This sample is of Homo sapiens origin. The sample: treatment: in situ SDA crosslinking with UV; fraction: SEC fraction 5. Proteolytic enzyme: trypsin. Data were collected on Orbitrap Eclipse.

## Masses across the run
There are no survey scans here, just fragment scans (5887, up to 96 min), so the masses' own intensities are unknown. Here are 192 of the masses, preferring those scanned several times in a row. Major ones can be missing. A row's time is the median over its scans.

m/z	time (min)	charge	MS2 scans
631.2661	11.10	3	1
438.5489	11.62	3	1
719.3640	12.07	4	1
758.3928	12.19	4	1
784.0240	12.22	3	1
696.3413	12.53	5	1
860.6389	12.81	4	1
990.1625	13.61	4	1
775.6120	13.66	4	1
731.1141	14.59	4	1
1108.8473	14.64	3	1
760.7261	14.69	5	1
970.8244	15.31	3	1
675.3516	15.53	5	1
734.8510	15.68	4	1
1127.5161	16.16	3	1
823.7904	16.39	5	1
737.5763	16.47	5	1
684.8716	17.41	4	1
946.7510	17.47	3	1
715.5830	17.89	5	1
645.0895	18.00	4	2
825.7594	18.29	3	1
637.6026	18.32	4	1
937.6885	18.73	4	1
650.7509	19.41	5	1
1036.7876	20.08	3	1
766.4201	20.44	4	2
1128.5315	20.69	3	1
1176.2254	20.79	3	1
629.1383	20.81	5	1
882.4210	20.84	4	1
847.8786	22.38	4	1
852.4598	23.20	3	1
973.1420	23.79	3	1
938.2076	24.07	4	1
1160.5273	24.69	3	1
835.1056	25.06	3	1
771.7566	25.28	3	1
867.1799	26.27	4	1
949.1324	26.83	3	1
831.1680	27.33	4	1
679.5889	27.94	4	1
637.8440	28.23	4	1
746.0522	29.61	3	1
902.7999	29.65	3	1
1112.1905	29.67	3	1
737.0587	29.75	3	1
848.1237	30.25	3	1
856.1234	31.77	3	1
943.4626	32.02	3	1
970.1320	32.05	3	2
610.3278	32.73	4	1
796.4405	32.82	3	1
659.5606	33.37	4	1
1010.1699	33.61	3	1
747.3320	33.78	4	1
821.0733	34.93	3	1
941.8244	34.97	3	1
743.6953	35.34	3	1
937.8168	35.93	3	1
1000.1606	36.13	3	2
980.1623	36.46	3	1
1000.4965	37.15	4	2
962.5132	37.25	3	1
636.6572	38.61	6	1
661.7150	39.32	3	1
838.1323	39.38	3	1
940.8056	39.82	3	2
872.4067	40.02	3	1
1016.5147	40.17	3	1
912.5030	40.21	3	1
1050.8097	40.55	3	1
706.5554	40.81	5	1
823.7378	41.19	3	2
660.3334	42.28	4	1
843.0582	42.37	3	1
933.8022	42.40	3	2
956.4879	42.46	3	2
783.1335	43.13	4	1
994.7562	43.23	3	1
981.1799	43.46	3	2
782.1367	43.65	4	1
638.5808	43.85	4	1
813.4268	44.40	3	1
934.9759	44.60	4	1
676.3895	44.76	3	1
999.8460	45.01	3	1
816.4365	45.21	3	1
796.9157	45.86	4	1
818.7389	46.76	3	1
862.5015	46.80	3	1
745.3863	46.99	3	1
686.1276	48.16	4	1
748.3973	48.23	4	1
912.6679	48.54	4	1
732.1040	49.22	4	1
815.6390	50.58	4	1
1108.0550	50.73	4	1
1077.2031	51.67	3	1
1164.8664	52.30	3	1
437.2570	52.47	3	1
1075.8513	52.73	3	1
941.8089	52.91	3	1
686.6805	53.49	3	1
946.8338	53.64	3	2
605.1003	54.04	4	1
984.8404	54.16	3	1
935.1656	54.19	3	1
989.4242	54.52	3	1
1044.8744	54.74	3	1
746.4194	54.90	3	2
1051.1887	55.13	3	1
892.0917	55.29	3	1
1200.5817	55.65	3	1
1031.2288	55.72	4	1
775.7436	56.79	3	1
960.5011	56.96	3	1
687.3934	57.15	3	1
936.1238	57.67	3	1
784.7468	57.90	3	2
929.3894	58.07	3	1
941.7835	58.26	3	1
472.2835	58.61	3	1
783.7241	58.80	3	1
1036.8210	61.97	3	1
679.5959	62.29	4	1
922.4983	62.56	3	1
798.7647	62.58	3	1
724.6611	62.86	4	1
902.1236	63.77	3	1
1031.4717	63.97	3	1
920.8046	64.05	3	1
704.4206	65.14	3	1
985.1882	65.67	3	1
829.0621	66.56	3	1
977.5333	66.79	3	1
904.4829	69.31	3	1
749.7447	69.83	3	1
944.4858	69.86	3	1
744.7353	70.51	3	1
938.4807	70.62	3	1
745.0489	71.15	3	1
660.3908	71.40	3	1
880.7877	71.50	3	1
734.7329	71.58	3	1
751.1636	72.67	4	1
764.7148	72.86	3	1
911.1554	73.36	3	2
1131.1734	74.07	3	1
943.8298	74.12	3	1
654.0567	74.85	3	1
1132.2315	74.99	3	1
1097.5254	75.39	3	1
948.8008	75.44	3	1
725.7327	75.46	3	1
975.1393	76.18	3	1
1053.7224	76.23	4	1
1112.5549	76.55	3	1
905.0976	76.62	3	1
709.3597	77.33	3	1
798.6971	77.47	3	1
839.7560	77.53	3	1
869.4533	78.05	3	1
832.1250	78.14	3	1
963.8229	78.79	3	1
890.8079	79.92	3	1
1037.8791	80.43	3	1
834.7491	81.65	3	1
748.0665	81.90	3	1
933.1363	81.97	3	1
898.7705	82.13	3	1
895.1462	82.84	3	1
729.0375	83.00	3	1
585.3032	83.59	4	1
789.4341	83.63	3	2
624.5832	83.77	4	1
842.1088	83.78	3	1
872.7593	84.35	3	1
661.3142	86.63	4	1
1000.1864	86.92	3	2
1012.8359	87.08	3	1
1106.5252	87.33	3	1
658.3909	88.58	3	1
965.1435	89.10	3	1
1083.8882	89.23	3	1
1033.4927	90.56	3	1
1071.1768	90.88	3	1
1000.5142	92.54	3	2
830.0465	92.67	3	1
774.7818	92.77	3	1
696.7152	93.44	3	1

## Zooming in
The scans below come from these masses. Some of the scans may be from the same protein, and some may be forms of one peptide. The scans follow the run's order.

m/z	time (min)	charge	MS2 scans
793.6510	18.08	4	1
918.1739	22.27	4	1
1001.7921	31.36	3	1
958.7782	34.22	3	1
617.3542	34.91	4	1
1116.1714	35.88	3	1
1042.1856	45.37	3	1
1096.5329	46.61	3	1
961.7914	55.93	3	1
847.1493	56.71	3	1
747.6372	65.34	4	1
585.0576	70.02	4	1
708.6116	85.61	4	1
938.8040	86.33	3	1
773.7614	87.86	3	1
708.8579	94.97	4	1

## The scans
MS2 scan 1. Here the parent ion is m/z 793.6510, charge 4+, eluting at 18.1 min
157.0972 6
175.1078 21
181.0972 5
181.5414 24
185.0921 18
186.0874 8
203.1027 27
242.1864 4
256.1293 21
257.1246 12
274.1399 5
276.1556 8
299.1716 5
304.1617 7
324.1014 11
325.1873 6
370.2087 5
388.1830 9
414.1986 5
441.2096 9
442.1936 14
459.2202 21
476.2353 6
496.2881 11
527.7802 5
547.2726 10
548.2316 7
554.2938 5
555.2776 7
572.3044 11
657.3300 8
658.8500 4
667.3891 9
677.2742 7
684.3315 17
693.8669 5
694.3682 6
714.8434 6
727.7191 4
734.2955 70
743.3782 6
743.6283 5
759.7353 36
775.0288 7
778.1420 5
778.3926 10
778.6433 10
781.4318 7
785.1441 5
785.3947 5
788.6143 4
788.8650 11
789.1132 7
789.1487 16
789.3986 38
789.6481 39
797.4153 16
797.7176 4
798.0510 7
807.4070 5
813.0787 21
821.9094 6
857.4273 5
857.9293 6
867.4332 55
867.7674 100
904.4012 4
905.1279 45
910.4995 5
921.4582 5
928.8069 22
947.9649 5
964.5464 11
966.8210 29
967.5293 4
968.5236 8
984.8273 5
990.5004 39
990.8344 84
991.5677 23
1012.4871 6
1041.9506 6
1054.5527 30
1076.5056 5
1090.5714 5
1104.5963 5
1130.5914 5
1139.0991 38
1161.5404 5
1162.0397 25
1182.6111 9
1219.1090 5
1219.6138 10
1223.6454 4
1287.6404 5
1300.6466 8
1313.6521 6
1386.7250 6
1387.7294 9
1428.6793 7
Candidate peptides: {"TTANAIYC(cam)PPKLQATLDMQSGIIHAAEEK": "99%"}
Interpreted peaks: 175.1078: a2, 185.0921: b2-H2O, 186.0874: AN internal, 203.1027: b2, 256.1293: b3-H2O, 257.1246: ANA internal, 274.1399: b3, 276.1556: y2, 299.1716: NAI internal, 324.1014: YC(cam) internal, 370.2087: ANAI internal, 388.1830: b4, 441.2096: b5-H2O, 442.1936: b5-NH3, 459.2202: b5, 476.2353: y4, 527.7802: y10²⁺, 547.2726: y5, 554.2938: b6-H2O, 555.2776: b6-NH3, 572.3044: b6, 657.3300: y12²⁺, 684.3315: y6, 714.8434: y13²⁺, 759.7353: y21³⁺, 789.1487: prec-H2O⁴⁺, 789.3986: prec-NH3⁴⁺, 789.6481: prec-NH3⁴⁺ M+1, 797.4153: y7, 807.4070: b15-NH3²⁺, 813.0787: y22³⁺, 821.9094: y15²⁺, 857.4273: y16²⁺, 857.9293: y16²⁺ M+1, 867.4332: y23³⁺, 867.7674: y23³⁺ M+1, 905.1279: y24³⁺, 910.4995: y8, 921.4582: y17²⁺, 928.8069: y25³⁺, 966.8210: y26³⁺, 967.5293: y9, 990.5004: y27³⁺, 990.8344: y27³⁺ M+1, 1054.5527: y10, 1090.5714: y20²⁺, 1130.5914: y21-NH3²⁺, 1139.0991: y21²⁺, 1182.6111: y11, 1219.1090: y22²⁺, 1219.6138: y22²⁺ M+1, 1300.6466: y23²⁺, 1313.6521: y12, 1428.6793: y13
Likely also present: LKPLMDVDEEIQNHVMEENGIGEEDER, charge 4, m/z 792.87; its peaks: 242.1864: b2, 304.1617: y2, 548.2316: y4, 677.2742: y5, 734.2955: y6, 904.4012: y8

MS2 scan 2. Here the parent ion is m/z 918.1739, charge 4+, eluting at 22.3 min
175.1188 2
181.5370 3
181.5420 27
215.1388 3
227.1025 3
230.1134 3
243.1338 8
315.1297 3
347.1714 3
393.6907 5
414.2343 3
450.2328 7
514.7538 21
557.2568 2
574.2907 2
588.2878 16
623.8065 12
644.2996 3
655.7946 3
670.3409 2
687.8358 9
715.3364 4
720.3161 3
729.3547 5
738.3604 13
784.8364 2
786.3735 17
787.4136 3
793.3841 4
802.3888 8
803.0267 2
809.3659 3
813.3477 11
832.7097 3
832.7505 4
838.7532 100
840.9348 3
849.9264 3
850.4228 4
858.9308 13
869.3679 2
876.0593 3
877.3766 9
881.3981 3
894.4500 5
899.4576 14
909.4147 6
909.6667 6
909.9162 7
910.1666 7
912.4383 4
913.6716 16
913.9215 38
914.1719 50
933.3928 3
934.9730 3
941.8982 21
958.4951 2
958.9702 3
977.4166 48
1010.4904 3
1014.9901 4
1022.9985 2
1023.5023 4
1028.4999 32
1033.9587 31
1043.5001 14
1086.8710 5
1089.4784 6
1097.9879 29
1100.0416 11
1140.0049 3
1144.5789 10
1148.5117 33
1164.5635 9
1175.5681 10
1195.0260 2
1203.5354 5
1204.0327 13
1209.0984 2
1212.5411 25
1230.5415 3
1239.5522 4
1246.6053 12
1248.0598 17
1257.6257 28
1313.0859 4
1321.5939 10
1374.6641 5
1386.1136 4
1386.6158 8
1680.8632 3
Candidate peptides: {"QRETEAALEFAQTQLAEQGEESREC(cam)LTEMER": "99%"}
Interpreted peaks: 175.1188: y1, 215.1388: LT internal, 230.1134: QT internal, 243.1338: LE internal, 315.1297: EQG internal, 347.1714: FAQ internal, 393.6907: b7²⁺, 414.2343: TQLA internal, 450.2328: b8²⁺, 514.7538: b9²⁺, 588.2878: b10²⁺, 623.8065: b11²⁺, 644.2996: b5, 655.7946: y10²⁺, 687.8358: b12²⁺, 715.3364: b6, 720.3161: y11²⁺, 729.3547: b13-H2O²⁺, 738.3604: b13²⁺, 784.8364: y12²⁺, 786.3735: b7, 793.3841: b14-H2O²⁺, 802.3888: b14²⁺, 813.3477: y13²⁺, 849.9264: b15-H2O²⁺, 850.4228: b15-NH3²⁺, 858.9308: b15²⁺, 877.3766: y14²⁺, 881.3981: y22³⁺, 894.4500: b16²⁺, 899.4576: b8, 913.6716: prec-H2O⁴⁺, 913.9215: prec-NH3⁴⁺, 914.1719: prec-NH3⁴⁺ M+1, 933.3928: y15-NH3²⁺, 941.8982: y15²⁺, 958.9702: b17²⁺, 977.4166: y16²⁺, 1010.4904: b9-H2O, 1022.9985: b18²⁺, 1023.5023: b18²⁺ M+1, 1028.4999: b9, 1033.9587: y17²⁺, 1089.4784: y18-NH3²⁺, 1097.9879: y18²⁺, 1140.0049: y19-NH3²⁺, 1148.5117: y19²⁺, 1175.5681: b10, 1203.5354: y20-H2O²⁺, 1204.0327: y20-NH3²⁺, 1212.5411: y20²⁺, 1239.5522: y21-NH3²⁺, 1246.6053: b11, 1248.0598: y21²⁺, 1313.0859: y22-NH3²⁺, 1321.5939: y22²⁺, 1374.6641: b12, 1386.1136: y23²⁺, 1386.6158: y23²⁺ M+1

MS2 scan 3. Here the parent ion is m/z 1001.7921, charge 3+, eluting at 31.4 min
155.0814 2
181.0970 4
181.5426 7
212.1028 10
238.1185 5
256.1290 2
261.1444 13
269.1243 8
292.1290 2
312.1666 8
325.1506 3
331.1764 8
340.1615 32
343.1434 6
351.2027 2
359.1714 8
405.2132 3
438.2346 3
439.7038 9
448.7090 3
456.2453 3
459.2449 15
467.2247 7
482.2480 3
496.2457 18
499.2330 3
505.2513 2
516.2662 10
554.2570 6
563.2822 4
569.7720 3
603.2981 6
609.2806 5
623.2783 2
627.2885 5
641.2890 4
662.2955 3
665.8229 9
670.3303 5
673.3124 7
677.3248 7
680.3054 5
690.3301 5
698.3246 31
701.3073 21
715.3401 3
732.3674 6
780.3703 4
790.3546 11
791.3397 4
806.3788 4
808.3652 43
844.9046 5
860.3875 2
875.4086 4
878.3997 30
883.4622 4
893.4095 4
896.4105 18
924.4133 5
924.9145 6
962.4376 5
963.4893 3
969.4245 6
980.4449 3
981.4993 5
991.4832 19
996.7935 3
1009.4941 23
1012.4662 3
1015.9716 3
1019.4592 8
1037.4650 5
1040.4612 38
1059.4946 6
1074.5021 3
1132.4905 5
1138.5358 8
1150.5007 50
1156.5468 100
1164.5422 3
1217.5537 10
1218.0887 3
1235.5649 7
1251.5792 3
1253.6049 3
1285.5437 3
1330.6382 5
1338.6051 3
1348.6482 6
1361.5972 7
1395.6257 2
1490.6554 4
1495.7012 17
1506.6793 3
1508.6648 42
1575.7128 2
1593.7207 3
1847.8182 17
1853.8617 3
Candidate peptides: {"LYQSAGGMPGGMPGGFPGGGAPPSGGASSGPTIE": "99%"}
Interpreted peaks: 155.0814: PG internal, 212.1028: PGG internal, 238.1185: GPT-H2O internal, 256.1290: GPT internal, 261.1444: y2, 269.1243: PGGG internal, 292.1290: YQ internal, 340.1615: PGGGA internal, 343.1434: GGMP internal, 359.1714: PGGF internal, 405.2132: b3, 459.2449: y4, 467.2247: PPSGGA internal, 516.2662: y5, 563.2822: b5, 603.2981: y6, 677.3248: b7, 690.3301: y7, 780.3703: a8, 790.3546: b8-H2O, 791.3397: b8-NH3, 808.3652: b8, 875.4086: y10, 962.4376: b10, 1019.4592: b11, 1059.4946: y12, 1132.4905: b12-H2O, 1138.5358: y13-H2O, 1150.5007: b12, 1156.5468: y13, 1361.5972: b15, 1490.6554: b16-H2O, 1495.7012: y18, 1508.6648: b16, 1847.8182: b21, 1853.8617: y22

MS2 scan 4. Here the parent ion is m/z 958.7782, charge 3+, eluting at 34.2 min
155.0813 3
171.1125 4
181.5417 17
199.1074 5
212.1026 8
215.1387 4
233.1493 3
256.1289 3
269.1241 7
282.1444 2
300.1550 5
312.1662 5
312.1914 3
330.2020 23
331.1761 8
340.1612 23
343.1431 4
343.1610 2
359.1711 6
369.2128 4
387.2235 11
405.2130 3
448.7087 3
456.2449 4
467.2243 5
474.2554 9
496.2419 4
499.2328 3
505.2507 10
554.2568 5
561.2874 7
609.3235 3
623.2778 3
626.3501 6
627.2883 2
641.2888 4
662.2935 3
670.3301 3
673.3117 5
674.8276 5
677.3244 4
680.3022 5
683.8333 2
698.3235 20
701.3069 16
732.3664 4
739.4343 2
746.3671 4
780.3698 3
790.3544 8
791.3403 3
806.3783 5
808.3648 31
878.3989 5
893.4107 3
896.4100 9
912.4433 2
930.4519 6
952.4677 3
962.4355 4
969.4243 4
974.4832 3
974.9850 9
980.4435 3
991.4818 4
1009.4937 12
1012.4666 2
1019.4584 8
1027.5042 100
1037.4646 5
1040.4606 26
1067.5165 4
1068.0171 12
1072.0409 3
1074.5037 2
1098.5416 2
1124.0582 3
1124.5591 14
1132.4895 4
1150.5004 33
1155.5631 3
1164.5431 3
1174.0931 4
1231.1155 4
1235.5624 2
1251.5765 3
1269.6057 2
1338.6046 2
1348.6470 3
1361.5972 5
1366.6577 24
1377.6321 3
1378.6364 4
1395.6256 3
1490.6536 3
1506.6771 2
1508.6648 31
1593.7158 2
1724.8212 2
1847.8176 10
Relative to scan 3, the neutral mass is about 129.04 Da lighter. Shared peaks include scan 3's b7, b8, b10, b11, b12, b15, b16 and b21. Moved by the same mass: that scan's y4 to 330.2020 (y3 here), y5 to 387.2235 (y4 here), y6 to 474.2554 (y5 here), y7 to 561.2874 (y6 here), y10 to 746.3671 (y9 here).
Candidate peptides: {"LYQSAGGMPGGMPGGFPGGGAPPSGGASSGPTI": "99%"}
Interpreted peaks: 155.0813: PG internal, 171.1125: PT-CO internal, 199.1074: PT internal, 212.1026: PGG internal, 215.1387: y2-H2O, 233.1493: y2, 256.1289: GPT internal, 269.1241: PGGG internal, 282.1444: PPS internal, 312.1914: y3-H2O, 330.2020: y3, 340.1612: PGGGA internal, 343.1431: GGMP internal, 343.1610: SGPT internal, 359.1711: PGGF internal, 369.2128: y4-H2O, 387.2235: y4, 405.2130: b3, 456.2449: y5-H2O, 467.2243: PPSGGA internal, 474.2554: y5, 561.2874: y6, 677.3244: b7, 746.3671: y9, 780.3698: a8, 790.3544: b8-H2O, 791.3403: b8-NH3, 808.3648: b8, 912.4433: y11-H2O, 930.4519: y11, 962.4355: b10, 1009.4937: y12-H2O, 1019.4584: b11, 1027.5042: y12, 1098.5416: y13, 1132.4895: b12-H2O, 1150.5004: b12, 1155.5631: y14, 1269.6057: y16, 1348.6470: y17-H2O, 1361.5972: b15, 1366.6577: y17, 1490.6536: b16-H2O, 1508.6648: b16, 1724.8212: y21, 1847.8176: b21

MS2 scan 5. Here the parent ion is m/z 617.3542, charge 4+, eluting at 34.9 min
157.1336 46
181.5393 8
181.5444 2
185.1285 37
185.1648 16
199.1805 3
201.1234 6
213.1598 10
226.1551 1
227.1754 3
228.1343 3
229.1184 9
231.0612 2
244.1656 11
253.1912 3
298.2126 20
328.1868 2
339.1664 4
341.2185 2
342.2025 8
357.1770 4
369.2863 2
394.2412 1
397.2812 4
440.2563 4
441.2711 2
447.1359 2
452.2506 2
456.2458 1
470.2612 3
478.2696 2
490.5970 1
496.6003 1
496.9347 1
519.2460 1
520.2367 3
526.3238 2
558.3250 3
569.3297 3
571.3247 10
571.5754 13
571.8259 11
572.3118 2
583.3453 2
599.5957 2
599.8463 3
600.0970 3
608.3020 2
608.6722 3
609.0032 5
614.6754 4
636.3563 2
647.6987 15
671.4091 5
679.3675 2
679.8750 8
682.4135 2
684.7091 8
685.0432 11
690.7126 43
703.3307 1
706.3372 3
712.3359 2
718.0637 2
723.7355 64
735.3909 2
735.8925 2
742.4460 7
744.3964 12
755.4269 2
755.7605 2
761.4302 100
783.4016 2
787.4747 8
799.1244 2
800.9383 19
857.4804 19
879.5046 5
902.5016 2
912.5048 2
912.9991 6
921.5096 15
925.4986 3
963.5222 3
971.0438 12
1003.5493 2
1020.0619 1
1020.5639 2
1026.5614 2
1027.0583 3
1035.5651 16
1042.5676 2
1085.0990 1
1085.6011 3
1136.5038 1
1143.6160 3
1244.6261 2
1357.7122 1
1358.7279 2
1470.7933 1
Candidate peptides: {"ALLVEVQLLESKTYHALSNLPK": "99%"}
Interpreted peaks: 157.1336: a2, 185.1285: b2, 185.1648: LV-CO internal, 199.1805: LL-CO internal, 201.1234: LS internal, 213.1598: LV internal, 226.1551: y2-H2O, 227.1754: LL internal, 228.1343: VQ internal, 229.1184: VE internal, 244.1656: y2, 298.2126: b3, 328.1868: VEV internal, 339.1664: EVQ-H2O internal, 341.2185: VQL internal, 342.2025: LVE internal, 357.1770: EVQ internal, 369.2863: a4, 397.2812: b4, 440.2563: y8²⁺, 441.2711: LVEV internal, 456.2458: VEVQ internal, 470.2612: EVQL internal, 496.6003: y13³⁺, 496.9347: y13³⁺ M+1, 526.3238: b5, 558.3250: y5, 571.3247: y20⁴⁺, 571.5754: y20⁴⁺ M+1, 571.8259: y20⁴⁺ M+2, 572.3118: y10²⁺, 599.5957: y21⁴⁺, 599.8463: y21⁴⁺ M+1, 600.0970: y21⁴⁺ M+2, 614.6754: y16³⁺, 636.3563: y11²⁺, 647.6987: y17³⁺, 671.4091: y6, 679.8750: y12²⁺, 690.7126: y18³⁺, 723.7355: y19³⁺, 735.3909: y13-H2O²⁺, 735.8925: y13-H2O²⁺ M+1, 742.4460: y7, 744.3964: y13²⁺, 761.4302: y20³⁺, 799.1244: y21³⁺, 800.9383: y14²⁺, 857.4804: y15²⁺, 879.5046: y8, 912.5048: y16-H2O²⁺, 912.9991: y16-NH3²⁺, 921.5096: y16²⁺, 971.0438: y17²⁺, 1026.5614: y18-H2O²⁺, 1027.0583: y18-NH3²⁺, 1035.5651: y18²⁺, 1042.5676: y9, 1085.0990: y19²⁺, 1085.6011: y19²⁺ M+1, 1143.6160: y10

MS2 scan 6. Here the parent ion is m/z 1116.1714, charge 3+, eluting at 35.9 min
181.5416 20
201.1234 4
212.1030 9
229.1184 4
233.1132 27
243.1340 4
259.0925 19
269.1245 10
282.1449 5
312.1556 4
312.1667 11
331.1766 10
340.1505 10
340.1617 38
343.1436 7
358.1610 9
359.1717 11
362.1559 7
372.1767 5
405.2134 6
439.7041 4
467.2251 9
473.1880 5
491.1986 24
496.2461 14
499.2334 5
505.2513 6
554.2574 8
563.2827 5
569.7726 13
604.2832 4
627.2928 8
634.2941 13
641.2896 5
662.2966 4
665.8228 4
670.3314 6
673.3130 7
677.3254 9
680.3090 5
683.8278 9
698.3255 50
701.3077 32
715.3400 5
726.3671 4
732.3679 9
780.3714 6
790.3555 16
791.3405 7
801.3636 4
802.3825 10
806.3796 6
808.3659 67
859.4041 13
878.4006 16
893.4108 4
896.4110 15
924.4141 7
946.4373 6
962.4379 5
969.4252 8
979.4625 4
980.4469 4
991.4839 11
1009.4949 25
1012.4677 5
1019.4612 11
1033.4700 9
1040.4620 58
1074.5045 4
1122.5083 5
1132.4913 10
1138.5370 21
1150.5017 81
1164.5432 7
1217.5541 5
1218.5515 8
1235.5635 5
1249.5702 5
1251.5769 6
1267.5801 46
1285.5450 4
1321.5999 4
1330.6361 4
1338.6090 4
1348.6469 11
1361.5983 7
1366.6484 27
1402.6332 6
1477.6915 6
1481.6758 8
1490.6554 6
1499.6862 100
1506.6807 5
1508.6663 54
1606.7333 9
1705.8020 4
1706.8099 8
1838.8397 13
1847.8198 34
Relative to scan 3, the neutral mass is about 343.14 Da heavier. Shared peaks include scan 3's b7, b8, b10, b11, b12, b15, b16 and b21. Shifted by that mass: scan 3's y2 to 604.2832 (y5 here), y4 to 802.3825 (y7 here), y5 to 859.4041 (y8 here), y6 to 946.4373 (y9 here), y7 to 1033.4700 (y10 here).
Candidate peptides: {"LYQSAGGMPGGMPGGFPGGGAPPSGGASSGPTIEEVD": "99%"}
Interpreted peaks: 201.1234: EV-CO internal, 212.1030: PGG internal, 229.1184: EV internal, 233.1132: y2, 243.1340: IE internal, 259.0925: EE internal, 269.1245: PGGG internal, 282.1449: PPS internal, 340.1505: EEV-H2O internal, 340.1617: PGGGA internal, 343.1436: GGMP internal, 358.1610: EEV internal, 359.1717: PGGF internal, 362.1559: y3, 372.1767: IEE internal, 405.2134: b3, 467.2251: PPSGGA internal, 473.1880: y4-H2O, 491.1986: y4, 563.2827: b5, 604.2832: y5, 677.3254: b7, 780.3714: a8, 790.3555: b8-H2O, 791.3405: b8-NH3, 802.3825: y7, 808.3659: b8, 859.4041: y8, 946.4373: y9, 962.4379: b10, 1019.4612: b11, 1033.4700: y10, 1122.5083: a12, 1132.4913: b12-H2O, 1150.5017: b12, 1218.5515: y13, 1361.5983: b15, 1402.6332: y15, 1481.6758: y16-H2O, 1490.6554: b16-H2O, 1499.6862: y16, 1508.6663: b16, 1838.8397: y21, 1847.8198: b21

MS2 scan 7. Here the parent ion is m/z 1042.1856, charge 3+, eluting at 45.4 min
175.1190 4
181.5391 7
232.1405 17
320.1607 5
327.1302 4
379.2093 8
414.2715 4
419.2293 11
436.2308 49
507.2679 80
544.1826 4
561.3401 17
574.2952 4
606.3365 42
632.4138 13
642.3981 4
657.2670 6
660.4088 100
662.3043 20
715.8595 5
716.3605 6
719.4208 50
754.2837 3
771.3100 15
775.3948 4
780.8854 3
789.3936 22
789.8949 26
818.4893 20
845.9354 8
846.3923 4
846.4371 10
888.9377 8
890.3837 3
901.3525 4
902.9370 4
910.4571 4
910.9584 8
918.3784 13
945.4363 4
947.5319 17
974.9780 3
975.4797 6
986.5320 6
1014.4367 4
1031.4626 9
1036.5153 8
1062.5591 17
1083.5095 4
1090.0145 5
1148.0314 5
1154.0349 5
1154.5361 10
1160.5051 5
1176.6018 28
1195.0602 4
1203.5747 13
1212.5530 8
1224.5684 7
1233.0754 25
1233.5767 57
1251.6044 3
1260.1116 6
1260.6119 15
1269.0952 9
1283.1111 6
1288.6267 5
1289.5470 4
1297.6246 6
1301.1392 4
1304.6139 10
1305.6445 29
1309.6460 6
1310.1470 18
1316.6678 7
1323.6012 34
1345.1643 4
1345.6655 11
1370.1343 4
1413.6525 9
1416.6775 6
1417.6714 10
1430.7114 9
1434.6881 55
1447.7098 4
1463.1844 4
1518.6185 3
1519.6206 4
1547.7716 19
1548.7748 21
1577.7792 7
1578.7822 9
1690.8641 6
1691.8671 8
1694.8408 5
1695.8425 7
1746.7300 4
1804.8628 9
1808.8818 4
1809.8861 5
Candidate peptides: {"KITAFVPNDGC(cam)LNFIEENDEVLVAGFGR": "99%"}
Interpreted peaks: 175.1190: y1, 232.1405: y2, 320.1607: TAF internal, 327.1302: PND internal, 379.2093: y3, 414.2715: b4, 419.2293: TAFV internal, 436.2308: y4, 507.2679: y5, 544.1826: PNDGC(cam) internal, 561.3401: b5, 606.3365: y6, 632.4138: a6, 642.3981: b6-H2O, 657.2670: PNDGC(cam)L internal, 660.4088: b6, 715.8595: b13²⁺, 716.3605: b13²⁺ M+1, 719.4208: y7, 780.8854: b14-NH3²⁺, 789.3936: b14²⁺, 789.8949: b14²⁺ M+1, 818.4893: y8, 845.9354: b15²⁺, 846.4371: b15²⁺ M+1, 910.4571: b16²⁺, 910.9584: b16²⁺ M+1, 947.5319: y9, 974.9780: b17²⁺, 975.4797: b17²⁺ M+1, 986.5320: b9, 1036.5153: prec-NH3³⁺, 1062.5591: y10, 1154.0349: b20²⁺, 1154.5361: b20²⁺ M+1, 1176.6018: y11, 1195.0602: b21-NH3²⁺, 1203.5747: b11, 1224.5684: y22-NH3²⁺, 1233.0754: y22²⁺, 1233.5767: y22²⁺ M+1, 1251.6044: b22-NH3²⁺, 1260.1116: b22²⁺, 1260.6119: b22²⁺ M+1, 1288.6267: y12-NH3, 1301.1392: b23-NH3²⁺, 1305.6445: y12, 1309.6460: b23²⁺, 1310.1470: b23²⁺ M+1, 1316.6678: b12, 1345.1643: b24²⁺, 1345.6655: b24²⁺ M+1, 1416.6775: y13-H2O, 1417.6714: y13-NH3, 1430.7114: b13, 1434.6881: y13, 1547.7716: y14, 1548.7748: y14 M+1, 1577.7792: b14, 1578.7822: b14 M+1, 1690.8641: b15, 1691.8671: b15 M+1, 1694.8408: y15, 1695.8425: y15 M+1, 1808.8818: y16, 1809.8861: y16 M+1

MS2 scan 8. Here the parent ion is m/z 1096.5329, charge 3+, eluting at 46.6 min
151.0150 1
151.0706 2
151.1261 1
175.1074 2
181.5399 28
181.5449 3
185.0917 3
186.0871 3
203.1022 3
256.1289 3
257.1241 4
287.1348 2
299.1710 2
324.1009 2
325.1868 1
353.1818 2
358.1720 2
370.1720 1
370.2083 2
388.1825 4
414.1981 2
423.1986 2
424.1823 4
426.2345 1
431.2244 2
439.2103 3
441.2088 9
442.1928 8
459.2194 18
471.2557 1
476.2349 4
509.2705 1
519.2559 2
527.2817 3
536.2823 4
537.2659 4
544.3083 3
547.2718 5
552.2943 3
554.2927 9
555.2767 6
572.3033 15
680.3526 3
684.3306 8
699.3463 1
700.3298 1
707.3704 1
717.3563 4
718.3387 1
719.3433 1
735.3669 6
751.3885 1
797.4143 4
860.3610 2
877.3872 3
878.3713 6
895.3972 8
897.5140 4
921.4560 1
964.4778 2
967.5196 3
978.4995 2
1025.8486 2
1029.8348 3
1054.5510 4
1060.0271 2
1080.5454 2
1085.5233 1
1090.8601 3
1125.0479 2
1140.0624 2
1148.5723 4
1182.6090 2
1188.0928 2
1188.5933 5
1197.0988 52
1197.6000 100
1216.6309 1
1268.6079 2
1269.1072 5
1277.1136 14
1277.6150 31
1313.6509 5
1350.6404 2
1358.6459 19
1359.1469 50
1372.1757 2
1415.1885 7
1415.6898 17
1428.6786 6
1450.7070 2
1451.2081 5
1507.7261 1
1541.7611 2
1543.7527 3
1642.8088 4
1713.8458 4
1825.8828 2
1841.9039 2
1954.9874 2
Against scan 1, this peptide measures about 116.00 Da heavier. The peaks in common include scan 1's y6, y7, y9, y10, y11, y12, y13 and y17²⁺. Shifted by that mass, divided by the ion's charge: that scan's y20²⁺ to 1148.5723, y21²⁺ to 1197.0988, y22²⁺ to 1277.1136, y23²⁺ to 1358.6459.
Candidate peptides: {"TTANAIYC(cam)PP(ox)K(succ)LQATLDMQSGIIHAAEEK": "85%"}
Interpreted peaks: 175.1074: a2, 185.0917: b2-H2O, 186.0871: AN internal, 203.1022: b2, 256.1289: b3-H2O, 257.1241: ANA internal, 287.1348: TAN internal, 299.1710: NAI internal, 324.1009: YC(cam) internal, 358.1720: TANA internal, 370.1720: b4-H2O, 370.2083: ANAI internal, 388.1825: b4, 431.2244: a5, 441.2088: b5-H2O, 442.1928: b5-NH3, 459.2194: b5, 476.2349: y4, 544.3083: a6, 547.2718: y5, 554.2927: b6-H2O, 555.2767: b6-NH3, 572.3033: b6, 684.3306: y6, 707.3704: a7, 717.3563: b7-H2O, 718.3387: b7-NH3, 735.3669: b7, 797.4143: y7, 877.3872: b8-H2O, 878.3713: b8-NH3, 895.3972: b8, 921.4560: y17²⁺, 967.5196: y9, 1054.5510: y10, 1090.8601: prec-NH3³⁺, 1140.0624: y20-NH3²⁺, 1148.5723: y20²⁺, 1182.6090: y11, 1188.0928: y21-H2O²⁺, 1188.5933: y21-NH3²⁺, 1197.0988: y21²⁺, 1197.6000: y21²⁺ M+1, 1268.6079: y22-NH3²⁺, 1269.1072: y22-NH3²⁺ M+1, 1277.1136: y22²⁺, 1277.6150: y22²⁺ M+1, 1313.6509: y12, 1358.6459: y23²⁺, 1359.1469: y23²⁺ M+1, 1415.1885: y24²⁺, 1415.6898: y24²⁺ M+1, 1428.6786: y13, 1450.7070: y25²⁺, 1451.2081: y25²⁺ M+1, 1507.7261: y26²⁺, 1541.7611: y14, 1642.8088: y15, 1713.8458: y16, 1841.9039: y17, 1954.9874: y18

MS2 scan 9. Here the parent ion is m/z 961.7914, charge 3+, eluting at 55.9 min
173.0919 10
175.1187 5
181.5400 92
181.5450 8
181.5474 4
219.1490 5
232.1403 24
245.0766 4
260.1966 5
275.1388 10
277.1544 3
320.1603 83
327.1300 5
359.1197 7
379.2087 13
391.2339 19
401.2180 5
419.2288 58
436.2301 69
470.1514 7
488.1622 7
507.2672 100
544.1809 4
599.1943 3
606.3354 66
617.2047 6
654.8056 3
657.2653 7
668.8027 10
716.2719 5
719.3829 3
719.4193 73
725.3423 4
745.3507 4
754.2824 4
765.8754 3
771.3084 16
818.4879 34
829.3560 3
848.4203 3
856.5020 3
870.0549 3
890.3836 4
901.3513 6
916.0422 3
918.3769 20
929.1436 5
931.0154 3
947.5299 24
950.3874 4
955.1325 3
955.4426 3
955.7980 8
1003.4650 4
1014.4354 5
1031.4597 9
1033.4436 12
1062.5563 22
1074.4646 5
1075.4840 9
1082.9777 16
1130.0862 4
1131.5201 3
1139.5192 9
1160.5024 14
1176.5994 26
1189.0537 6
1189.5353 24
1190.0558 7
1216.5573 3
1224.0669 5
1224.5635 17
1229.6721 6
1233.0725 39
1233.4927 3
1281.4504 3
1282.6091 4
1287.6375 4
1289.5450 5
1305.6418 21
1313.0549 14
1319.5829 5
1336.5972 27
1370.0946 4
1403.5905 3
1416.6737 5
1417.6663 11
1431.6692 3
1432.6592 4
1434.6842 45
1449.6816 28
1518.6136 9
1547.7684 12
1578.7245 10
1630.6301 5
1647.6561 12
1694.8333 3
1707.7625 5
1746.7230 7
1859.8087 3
Relative to scan 7, this peptide measures about 241.18 Da lighter. Recurring here: scan 7's y9, y10, y11, y12, y13, y14, y15 and y22²⁺. Moved by the same mass: scan 7's b4 to 173.0919 (b2 here), b5 to 320.1603 (b3 here), b6 to 419.2288 (b4 here), b9 to 745.3507 (b7 here), b12 to 1075.4840 (b10 here).
Candidate peptides: {"TAFVPNDGC(cam)LNFIEENDEVLVAGFGR": "99%"}
Interpreted peaks: 173.0919: b2, 175.1187: y1, 232.1403: y2, 245.0766: DE internal, 320.1603: b3, 327.1300: PND internal, 359.1197: END internal, 379.2087: y3, 391.2339: a4, 401.2180: b4-H2O, 419.2288: b4, 436.2301: y4, 488.1622: EEND internal, 507.2672: y5, 544.1809: PNDGC(cam) internal, 606.3354: y6, 657.2653: PNDGC(cam)L internal, 719.4193: y7, 745.3507: b7, 765.8754: y14-NH3²⁺, 818.4879: y8, 947.5299: y9, 1062.5563: y10, 1075.4840: b10, 1176.5994: y11, 1189.5353: b11, 1224.0669: y22-H2O²⁺, 1224.5635: y22-NH3²⁺, 1233.0725: y22²⁺, 1282.6091: y23²⁺, 1287.6375: y12-H2O, 1305.6418: y12, 1319.5829: b12-NH3, 1336.5972: b12, 1416.6737: y13-H2O, 1417.6663: y13-NH3, 1431.6692: b13-H2O, 1432.6592: b13-NH3, 1434.6842: y13, 1449.6816: b13, 1547.7684: y14, 1578.7245: b14, 1694.8333: y15, 1707.7625: b15

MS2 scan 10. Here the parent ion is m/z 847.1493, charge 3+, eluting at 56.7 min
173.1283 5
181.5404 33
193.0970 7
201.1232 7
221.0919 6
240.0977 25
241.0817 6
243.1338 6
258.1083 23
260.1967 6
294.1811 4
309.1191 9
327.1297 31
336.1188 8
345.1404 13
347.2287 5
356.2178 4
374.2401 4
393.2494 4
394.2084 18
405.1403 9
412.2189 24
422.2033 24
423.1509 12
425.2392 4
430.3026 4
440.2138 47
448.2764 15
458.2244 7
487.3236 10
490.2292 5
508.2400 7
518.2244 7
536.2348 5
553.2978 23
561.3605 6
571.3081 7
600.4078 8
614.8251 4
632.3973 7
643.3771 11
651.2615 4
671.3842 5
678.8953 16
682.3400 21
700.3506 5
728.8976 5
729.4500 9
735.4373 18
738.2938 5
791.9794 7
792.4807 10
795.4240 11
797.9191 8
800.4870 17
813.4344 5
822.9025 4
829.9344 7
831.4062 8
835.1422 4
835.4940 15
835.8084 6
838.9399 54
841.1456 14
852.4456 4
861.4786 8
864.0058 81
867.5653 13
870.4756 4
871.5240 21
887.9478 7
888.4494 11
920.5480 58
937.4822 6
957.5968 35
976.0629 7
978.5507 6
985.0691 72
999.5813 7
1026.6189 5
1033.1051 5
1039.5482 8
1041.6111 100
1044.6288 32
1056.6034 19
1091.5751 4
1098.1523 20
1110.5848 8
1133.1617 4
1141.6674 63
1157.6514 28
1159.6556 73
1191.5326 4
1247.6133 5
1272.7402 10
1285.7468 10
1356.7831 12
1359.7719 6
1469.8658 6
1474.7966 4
Candidate peptides: {"EQSILELGSLLAKTGQAAELGGLLK": "99%"}
Interpreted peaks: 173.1283: SI-CO internal, 201.1232: SI internal, 240.0977: b2-H2O, 241.0817: b2-NH3, 243.1338: LE internal, 258.1083: b2, 260.1967: y2, 327.1297: b3-H2O, 345.1404: b3, 356.2178: ILE internal, 430.3026: y4, 440.2138: b4-H2O, 458.2244: b4, 487.3236: y5, 553.2978: b5-H2O, 571.3081: b5, 600.4078: y6, 643.3771: y13²⁺, 678.8953: y14²⁺, 682.3400: b6-H2O, 700.3506: b6, 729.4500: y7, 735.4373: y15²⁺, 791.9794: y16²⁺, 792.4807: y16²⁺ M+1, 795.4240: b7-H2O, 800.4870: y8, 813.4344: b7, 835.4940: y17²⁺, 841.1456: prec-H2O³⁺, 852.4456: b8-H2O, 861.4786: b17-H2O²⁺, 864.0058: y18²⁺, 870.4756: b17²⁺, 871.5240: y9, 920.5480: y19²⁺, 976.0629: y20-H2O²⁺, 985.0691: y20²⁺, 999.5813: y10, 1033.1051: y21-NH3²⁺, 1041.6111: y21²⁺, 1056.6034: y11, 1098.1523: y22²⁺, 1133.1617: y23-NH3²⁺, 1141.6674: y23²⁺, 1157.6514: y12, 1285.7468: y13, 1356.7831: y14, 1469.8658: y15

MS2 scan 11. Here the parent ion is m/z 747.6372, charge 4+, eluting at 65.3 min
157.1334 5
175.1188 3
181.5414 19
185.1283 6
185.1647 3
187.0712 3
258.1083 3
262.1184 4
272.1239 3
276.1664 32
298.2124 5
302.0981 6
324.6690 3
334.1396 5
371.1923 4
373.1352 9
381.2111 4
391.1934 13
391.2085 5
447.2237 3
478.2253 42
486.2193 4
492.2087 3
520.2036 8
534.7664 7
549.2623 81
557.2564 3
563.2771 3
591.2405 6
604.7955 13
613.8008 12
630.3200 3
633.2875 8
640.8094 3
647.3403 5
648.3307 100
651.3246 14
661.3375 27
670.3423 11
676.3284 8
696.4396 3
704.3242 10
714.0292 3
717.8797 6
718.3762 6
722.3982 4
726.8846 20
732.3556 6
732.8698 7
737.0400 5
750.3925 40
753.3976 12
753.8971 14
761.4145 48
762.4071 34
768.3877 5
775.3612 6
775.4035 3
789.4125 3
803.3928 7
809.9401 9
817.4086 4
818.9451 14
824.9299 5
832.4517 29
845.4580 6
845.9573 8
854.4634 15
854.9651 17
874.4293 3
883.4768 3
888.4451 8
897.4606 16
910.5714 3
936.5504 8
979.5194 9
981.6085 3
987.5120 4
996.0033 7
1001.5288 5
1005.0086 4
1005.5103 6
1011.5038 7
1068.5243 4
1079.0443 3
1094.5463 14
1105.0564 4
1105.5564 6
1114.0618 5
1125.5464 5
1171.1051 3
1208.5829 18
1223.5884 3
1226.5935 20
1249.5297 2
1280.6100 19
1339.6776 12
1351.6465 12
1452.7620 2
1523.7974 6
Candidate peptides: {"RFSPYVFNGGTILAIAGEDFAIVASDTR": "99%"}
Interpreted peaks: 157.1334: LA-CO internal, 175.1188: y1, 185.1283: LA internal, 187.0712: GE internal, 258.1083: AGE internal, 262.1184: FN internal, 276.1664: y2, 298.2124: ILA internal, 302.0981: GED internal, 324.6690: y6²⁺, 334.1396: DFA internal, 371.1923: IAGE internal, 373.1352: AGED internal, 381.2111: y7²⁺, 391.1934: y3, 391.2085: b3, 447.2237: SPYV internal, 478.2253: y4, 534.7664: b9²⁺, 549.2623: y5, 563.2771: b10²⁺, 604.7955: b11-H2O²⁺, 613.8008: b11²⁺, 630.3200: y6-H2O, 640.8094: y12²⁺, 648.3307: y6, 651.3246: b5, 661.3375: b12-H2O²⁺, 670.3423: b12²⁺, 676.3284: y13²⁺, 717.8797: b13-H2O²⁺, 718.3762: b13-NH3²⁺, 722.3982: a6, 726.8846: b13²⁺, 732.8698: y14²⁺, 750.3925: b6, 753.3976: b14-H2O²⁺, 753.8971: b14-NH3²⁺, 761.4145: y7, 762.4071: b14²⁺, 768.3877: y15²⁺, 809.9401: b15-H2O²⁺, 818.9451: b15²⁺, 824.9299: y16²⁺, 832.4517: y8, 845.4580: b16-H2O²⁺, 845.9573: b16-NH3²⁺, 854.4634: b16²⁺, 854.9651: b16²⁺ M+1, 897.4606: b7, 979.5194: y9, 996.0033: b19-H2O²⁺, 1005.0086: b19²⁺, 1005.5103: b19²⁺ M+1, 1011.5038: b8, 1068.5243: b9, 1094.5463: y10, 1105.0564: b21-H2O²⁺, 1105.5564: b21-NH3²⁺, 1114.0618: b21²⁺, 1125.5464: b10, 1208.5829: b11-H2O, 1223.5884: y11, 1226.5935: b11, 1280.6100: y12, 1339.6776: b12, 1351.6465: y13, 1452.7620: b13, 1523.7974: b14

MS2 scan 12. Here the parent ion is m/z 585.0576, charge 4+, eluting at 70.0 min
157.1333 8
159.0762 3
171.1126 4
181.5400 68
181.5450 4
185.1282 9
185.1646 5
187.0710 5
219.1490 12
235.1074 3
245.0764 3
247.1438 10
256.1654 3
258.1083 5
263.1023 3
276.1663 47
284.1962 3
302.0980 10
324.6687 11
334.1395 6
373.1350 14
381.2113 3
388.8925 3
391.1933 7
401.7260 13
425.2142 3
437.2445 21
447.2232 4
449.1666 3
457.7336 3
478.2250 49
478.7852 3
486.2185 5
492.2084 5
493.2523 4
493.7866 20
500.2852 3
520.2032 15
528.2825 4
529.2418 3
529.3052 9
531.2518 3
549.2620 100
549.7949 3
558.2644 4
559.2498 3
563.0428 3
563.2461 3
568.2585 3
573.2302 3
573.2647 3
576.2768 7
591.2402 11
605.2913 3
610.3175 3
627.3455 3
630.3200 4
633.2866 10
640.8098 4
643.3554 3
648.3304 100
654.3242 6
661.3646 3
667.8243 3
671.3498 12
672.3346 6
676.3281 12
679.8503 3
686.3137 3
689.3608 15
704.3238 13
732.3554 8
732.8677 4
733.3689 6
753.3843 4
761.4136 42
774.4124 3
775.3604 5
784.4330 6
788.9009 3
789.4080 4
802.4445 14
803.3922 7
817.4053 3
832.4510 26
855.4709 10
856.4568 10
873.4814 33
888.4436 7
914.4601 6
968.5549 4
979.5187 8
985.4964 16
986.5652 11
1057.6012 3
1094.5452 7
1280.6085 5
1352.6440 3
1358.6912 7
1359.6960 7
Relative to scan 11, the neutral mass is about 650.32 Da lighter. The peaks in common include scan 11's y7²⁺, y8, y9, y10, y12, y12²⁺, y13²⁺ and y14²⁺. Shifted by that mass: scan 11's b7 to 247.1438 (b2 here), b11 to 576.2768 (b6 here), b12 to 689.3608 (b7 here), b13 to 802.4445 (b8 here), b14 to 873.4814 (b9 here).
Candidate peptides: {"VFNGGTILAIAGEDFAIVASDTR": "99%"}
Interpreted peaks: 157.1333: LA-CO internal, 159.0762: GT internal, 171.1126: VA internal, 185.1282: LA internal, 187.0710: GE internal, 219.1490: a2, 235.1074: DF-CO internal, 245.0764: ED internal, 247.1438: b2, 256.1654: AIA internal, 258.1083: AGE internal, 263.1023: DF internal, 276.1663: y2, 284.1962: AIV internal, 302.0980: GED internal, 324.6687: y6²⁺, 334.1395: DFA internal, 373.1350: AGED internal, 381.2113: y7²⁺, 391.1933: y3, 447.2232: DFAI internal, 449.1666: GEDF internal, 478.2250: y4, 531.2518: y5-H2O, 549.2620: y5, 558.2644: b6-H2O, 559.2498: b6-NH3, 576.2768: b6, 630.3200: y6-H2O, 640.8098: y12²⁺, 648.3304: y6, 661.3646: a7, 671.3498: b7-H2O, 672.3346: b7-NH3, 676.3281: y13²⁺, 689.3608: b7, 732.8677: y14²⁺, 733.3689: y14²⁺ M+1, 761.4136: y7, 784.4330: b8-H2O, 802.4445: b8, 832.4510: y8, 855.4709: b9-H2O, 856.4568: b9-NH3, 873.4814: b9, 968.5549: b10-H2O, 979.5187: y9, 986.5652: b10, 1057.6012: b11, 1094.5452: y10, 1280.6085: y12, 1358.6912: b14, 1359.6960: b14 M+1

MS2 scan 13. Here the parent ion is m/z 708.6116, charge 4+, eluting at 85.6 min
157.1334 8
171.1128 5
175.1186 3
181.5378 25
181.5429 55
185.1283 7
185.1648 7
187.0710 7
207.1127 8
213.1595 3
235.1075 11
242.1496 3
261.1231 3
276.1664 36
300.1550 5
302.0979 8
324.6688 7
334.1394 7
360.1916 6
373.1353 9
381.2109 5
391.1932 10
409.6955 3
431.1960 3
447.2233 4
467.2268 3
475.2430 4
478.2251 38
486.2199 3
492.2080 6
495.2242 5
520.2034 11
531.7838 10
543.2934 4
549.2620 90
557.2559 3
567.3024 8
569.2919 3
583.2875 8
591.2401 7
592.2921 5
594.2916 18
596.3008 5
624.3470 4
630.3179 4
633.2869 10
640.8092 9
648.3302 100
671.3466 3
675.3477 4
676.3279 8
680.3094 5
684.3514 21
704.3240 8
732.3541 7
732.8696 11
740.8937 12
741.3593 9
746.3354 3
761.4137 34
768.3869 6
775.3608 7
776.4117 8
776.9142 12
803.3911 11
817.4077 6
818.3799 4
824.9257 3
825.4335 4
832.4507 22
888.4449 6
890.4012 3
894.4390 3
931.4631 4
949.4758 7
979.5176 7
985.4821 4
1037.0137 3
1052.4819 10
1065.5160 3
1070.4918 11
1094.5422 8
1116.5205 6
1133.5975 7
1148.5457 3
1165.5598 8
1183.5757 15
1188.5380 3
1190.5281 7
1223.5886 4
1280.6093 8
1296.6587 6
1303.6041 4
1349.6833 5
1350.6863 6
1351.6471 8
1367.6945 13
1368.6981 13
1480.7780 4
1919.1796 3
Compared with scan 11, this peptide measures about 156.10 Da lighter. The peaks in common include scan 11's y11, y12, y12²⁺, y13, y13²⁺, y14²⁺, y15²⁺ and y16²⁺. Moved by the same mass: that scan's b3 to 235.1075 (b2 here), b5 to 495.2242 (b4 here), b6 to 594.2916 (b5 here), b7 to 741.3593 (b6 here), b11 to 1070.4918 (b10 here).
Candidate peptides: {"FSPYVFNGGTILAIAGEDFAIVASDTR": "99%"}
Interpreted peaks: 157.1334: LA-CO internal, 171.1128: VA internal, 175.1186: y1, 185.1283: LA internal, 185.1648: IV-CO internal, 187.0710: GE internal, 207.1127: a2, 213.1595: IV internal, 235.1075: b2, 242.1496: IAG internal, 261.1231: PY internal, 276.1664: y2, 302.0979: GED internal, 324.6688: y6²⁺, 334.1394: DFA internal, 360.1916: PYV internal, 373.1353: AGED internal, 381.2109: y7²⁺, 391.1932: y3, 447.2233: SPYV internal, 467.2268: a4, 478.2251: y4, 495.2242: b4, 549.2620: y5, 594.2916: b5, 630.3179: y6-H2O, 640.8092: y12²⁺, 648.3302: y6, 676.3279: y13²⁺, 732.8696: y14²⁺, 741.3593: b6, 761.4137: y7, 768.3869: y15²⁺, 824.9257: y16²⁺, 825.4335: y16²⁺ M+1, 832.4507: y8, 979.5176: y9, 1052.4819: b10-H2O, 1070.4918: b10, 1094.5422: y10, 1165.5598: b11-H2O, 1183.5757: b11, 1223.5886: y11, 1280.6093: y12, 1296.6587: b12, 1349.6833: b13-H2O, 1350.6863: b13-H2O M+1, 1351.6471: y13, 1367.6945: b13, 1368.6981: b13 M+1, 1480.7780: b14

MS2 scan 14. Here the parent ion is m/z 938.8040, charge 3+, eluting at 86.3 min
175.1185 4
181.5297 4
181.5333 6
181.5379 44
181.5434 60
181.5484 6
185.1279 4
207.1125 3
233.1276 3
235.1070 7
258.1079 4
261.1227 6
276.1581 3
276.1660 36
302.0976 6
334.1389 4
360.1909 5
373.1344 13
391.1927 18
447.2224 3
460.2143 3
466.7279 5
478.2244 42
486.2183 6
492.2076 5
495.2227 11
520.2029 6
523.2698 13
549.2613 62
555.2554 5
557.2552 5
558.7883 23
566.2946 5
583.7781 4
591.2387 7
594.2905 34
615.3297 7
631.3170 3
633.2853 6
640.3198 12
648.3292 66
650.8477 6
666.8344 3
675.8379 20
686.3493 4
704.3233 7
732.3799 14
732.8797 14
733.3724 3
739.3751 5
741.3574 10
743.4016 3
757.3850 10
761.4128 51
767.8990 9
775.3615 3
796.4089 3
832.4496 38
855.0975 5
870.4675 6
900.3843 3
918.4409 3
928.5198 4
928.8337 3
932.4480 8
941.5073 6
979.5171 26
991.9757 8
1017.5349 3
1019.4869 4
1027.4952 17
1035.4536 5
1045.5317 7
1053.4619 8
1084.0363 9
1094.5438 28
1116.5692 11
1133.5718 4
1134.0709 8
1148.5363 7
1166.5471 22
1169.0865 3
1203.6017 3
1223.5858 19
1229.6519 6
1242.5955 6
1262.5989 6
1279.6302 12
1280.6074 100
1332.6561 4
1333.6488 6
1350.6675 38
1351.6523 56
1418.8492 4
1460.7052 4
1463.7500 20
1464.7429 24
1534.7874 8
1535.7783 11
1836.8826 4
Compared with scan 13, this peptide measures about 17.03 Da lighter. The peaks in common include scan 13's y6, y7, y8, y9, y10, y11, y12 and y13. Shifted by that mass: that scan's b10 to 1053.4619, b11 to 1166.5471, b12 to 1279.6302, b13 to 1350.6675, b14 to 1463.7500.
Candidate peptides: {"FSPYVFN(-nh3)GGTILAIAGEDFAIVASDTR": "70%"}
Interpreted peaks: 175.1185: y1, 185.1279: LA internal, 207.1125: a2, 233.1276: PY-CO internal, 235.1070: b2, 258.1079: AGE internal, 261.1227: PY internal, 276.1660: y2, 302.0976: GED internal, 334.1389: DFA internal, 360.1909: PYV internal, 373.1344: AGED internal, 391.1927: y3, 447.2224: SPYV internal, 460.2143: y4-H2O, 478.2244: y4, 495.2227: b4, 549.2613: y5, 566.2946: a5, 594.2905: b5, 648.3292: y6, 741.3574: b6, 743.4016: y7-H2O, 761.4128: y7, 832.4496: y8, 979.5171: y9, 1035.4536: b10-H2O, 1053.4619: b10, 1094.5438: y10, 1148.5363: b11-H2O, 1166.5471: b11, 1223.5858: y11, 1262.5989: b12-NH3, 1279.6302: b12, 1280.6074: y12, 1332.6561: b13-H2O, 1333.6488: b13-NH3, 1350.6675: b13, 1351.6523: y13, 1463.7500: b14, 1464.7429: b14 M+1, 1534.7874: b15, 1535.7783: y15

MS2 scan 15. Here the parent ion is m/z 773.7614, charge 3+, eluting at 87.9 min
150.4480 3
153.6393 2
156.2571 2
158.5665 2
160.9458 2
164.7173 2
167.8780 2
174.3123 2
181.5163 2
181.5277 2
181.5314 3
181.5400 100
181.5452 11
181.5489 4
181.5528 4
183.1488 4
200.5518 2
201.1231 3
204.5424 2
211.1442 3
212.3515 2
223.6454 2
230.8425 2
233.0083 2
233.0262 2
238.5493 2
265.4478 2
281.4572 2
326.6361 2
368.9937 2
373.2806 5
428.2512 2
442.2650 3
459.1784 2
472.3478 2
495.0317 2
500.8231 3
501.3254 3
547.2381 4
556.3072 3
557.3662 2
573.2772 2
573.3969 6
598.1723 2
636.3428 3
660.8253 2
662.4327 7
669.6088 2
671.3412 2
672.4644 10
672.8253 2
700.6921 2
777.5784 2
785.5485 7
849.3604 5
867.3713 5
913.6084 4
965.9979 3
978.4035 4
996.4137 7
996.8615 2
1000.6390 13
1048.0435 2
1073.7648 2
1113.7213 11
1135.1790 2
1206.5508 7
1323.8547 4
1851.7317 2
Candidate peptides: {"YATDSETVEPIISQLVTVLLK": "99%"}
Interpreted peaks: 373.2806: y3, 428.2512: SQLV internal, 442.2650: IISQ internal, 472.3478: y4, 500.8231: y9²⁺, 501.3254: y9²⁺ M+1, 557.3662: y10²⁺, 573.3969: y5, 662.4327: y12²⁺, 672.4644: y6, 785.5485: y7, 849.3604: b8-H2O, 867.3713: b8, 913.6084: y8, 978.4035: b9-H2O, 996.4137: b9, 1000.6390: y9, 1113.7213: y10, 1206.5508: b11, 1323.8547: y12

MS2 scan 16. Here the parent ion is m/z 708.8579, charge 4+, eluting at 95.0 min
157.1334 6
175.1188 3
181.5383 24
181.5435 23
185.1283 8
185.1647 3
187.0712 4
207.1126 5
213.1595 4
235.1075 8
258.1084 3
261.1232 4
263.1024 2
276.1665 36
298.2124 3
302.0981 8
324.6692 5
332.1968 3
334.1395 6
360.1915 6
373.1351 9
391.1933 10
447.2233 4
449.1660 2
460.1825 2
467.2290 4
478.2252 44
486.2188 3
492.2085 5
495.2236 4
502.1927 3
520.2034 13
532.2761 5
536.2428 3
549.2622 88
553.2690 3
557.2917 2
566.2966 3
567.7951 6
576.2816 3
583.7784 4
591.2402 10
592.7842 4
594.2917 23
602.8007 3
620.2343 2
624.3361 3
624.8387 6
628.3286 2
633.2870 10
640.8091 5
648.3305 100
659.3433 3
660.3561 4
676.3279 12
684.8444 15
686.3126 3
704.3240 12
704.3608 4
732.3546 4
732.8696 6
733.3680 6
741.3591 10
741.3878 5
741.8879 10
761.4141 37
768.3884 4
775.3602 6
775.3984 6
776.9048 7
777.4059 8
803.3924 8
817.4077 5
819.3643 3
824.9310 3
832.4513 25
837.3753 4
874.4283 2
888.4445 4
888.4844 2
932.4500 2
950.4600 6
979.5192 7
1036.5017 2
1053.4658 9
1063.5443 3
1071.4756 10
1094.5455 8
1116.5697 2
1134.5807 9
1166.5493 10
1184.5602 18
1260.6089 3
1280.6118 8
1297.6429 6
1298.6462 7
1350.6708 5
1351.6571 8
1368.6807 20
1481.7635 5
Relative to scan 13, the neutral mass is about 0.99 Da heavier. The peaks in common include that scan's y10, y12, y12²⁺, y13, y13²⁺, y14²⁺, y15²⁺ and y16²⁺. Shifted by that mass: scan 13's b10 to 1071.4756, b11 to 1184.5602, b12 to 1297.6429, b13 to 1368.6807, b14 to 1481.7635.
Candidate peptides: {"FSPYVFN(deam)GGTILAIAGEDFAIVASDTR": "90%"}
Interpreted peaks: 157.1334: LA-CO internal, 175.1188: y1, 185.1283: LA internal, 185.1647: IV-CO internal, 187.0712: GE internal, 207.1126: a2, 213.1595: IV internal, 235.1075: b2, 258.1084: AGE internal, 261.1232: PY internal, 263.1024: FN(deam) internal, 276.1665: y2, 298.2124: ILA internal, 302.0981: GED internal, 324.6692: y6²⁺, 332.1968: FAI internal, 334.1395: DFA internal, 360.1915: PYV internal, 373.1351: AGED internal, 391.1933: y3, 447.2233: SPYV internal, 449.1660: GEDF internal, 467.2290: a4, 478.2252: y4, 495.2236: b4, 549.2622: y5, 566.2966: a5, 576.2816: b5-H2O, 594.2917: b5, 640.8091: y12²⁺, 648.3305: y6, 676.3279: y13²⁺, 704.3608: prec-H2O⁴⁺, 732.8696: y14²⁺, 733.3680: y14²⁺ M+1, 741.3591: b6, 761.4141: y7, 768.3884: y15²⁺, 824.9310: y16²⁺, 832.4513: y8, 979.5192: y9, 1053.4658: b10-H2O, 1071.4756: b10, 1094.5455: y10, 1166.5493: b11-H2O, 1184.5602: b11, 1280.6118: y12, 1297.6429: b12, 1298.6462: b12 M+1, 1350.6708: b13-H2O, 1351.6571: y13, 1368.6807: b13, 1481.7635: b14

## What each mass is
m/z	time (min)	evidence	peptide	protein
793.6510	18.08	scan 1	TTANAIYC(cam)PPKLQATLDMQSGIIHAAEEK	PSMD11
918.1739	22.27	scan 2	QRETEAALEFAQTQLAEQGEESREC(cam)LTEMER	GID8
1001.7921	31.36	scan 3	LYQSAGGMPGGMPGGFPGGGAPPSGGASSGPTIE	HSPA8
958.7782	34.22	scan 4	LYQSAGGMPGGMPGGFPGGGAPPSGGASSGPTI	HSPA8
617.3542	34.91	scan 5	ALLVEVQLLESKTYHALSNLPK	PSMD11
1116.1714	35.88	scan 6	LYQSAGGMPGGMPGGFPGGGAPPSGGASSGPTIEEVD	HSPA8
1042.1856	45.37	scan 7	KITAFVPNDGC(cam)LNFIEENDEVLVAGFGR	RPS23
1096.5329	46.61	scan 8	TTANAIYC(cam)PP(ox)K(succ)LQATLDMQSGIIHAAEEK	PSMD11
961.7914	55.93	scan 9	TAFVPNDGC(cam)LNFIEENDEVLVAGFGR	RPS23
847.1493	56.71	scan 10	EQSILELGSLLAKTGQAAELGGLLK	PSMD11
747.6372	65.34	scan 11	RFSPYVFNGGTILAIAGEDFAIVASDTR	PSMB1
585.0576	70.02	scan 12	VFNGGTILAIAGEDFAIVASDTR	PSMB1
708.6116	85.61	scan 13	FSPYVFNGGTILAIAGEDFAIVASDTR	PSMB1
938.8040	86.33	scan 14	FSPYVFN(-nh3)GGTILAIAGEDFAIVASDTR (uncertain)	PSMB1, if the peptide is right
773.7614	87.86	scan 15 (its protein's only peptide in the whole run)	YATDSETVEPIISQLVTVLLK	ATR (rests on one peptide)
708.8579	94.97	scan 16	FSPYVFN(deam)GGTILAIAGEDFAIVASDTR	PSMB1

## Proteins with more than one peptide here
- Scans 1, 5, 8 and 10: 3 peptides of 26S proteasome non-ATPase regulatory subunit 11 (PSMD11, O00231). These scans cover residues 47-71, 164-185 and 195-223 of its 422 residues.
- Scans 3, 4 and 6: 3 peptides of Heat shock cognate 71 kDa protein (HSPA8, P11142). These scans cover residues 610-646 of its 646 residues.
- Scans 7 and 9: 2 peptides of Small ribosomal subunit protein uS12 (RPS23, P62266). These scans cover residues 80-107 of its 143 residues.
- Scans 11, 12, 13 and 16: 3 peptides of Proteasome subunit beta type-1 (PSMB1, P20618). These scans cover residues 29-56 of its 241 residues. Scan 14 may belong here too.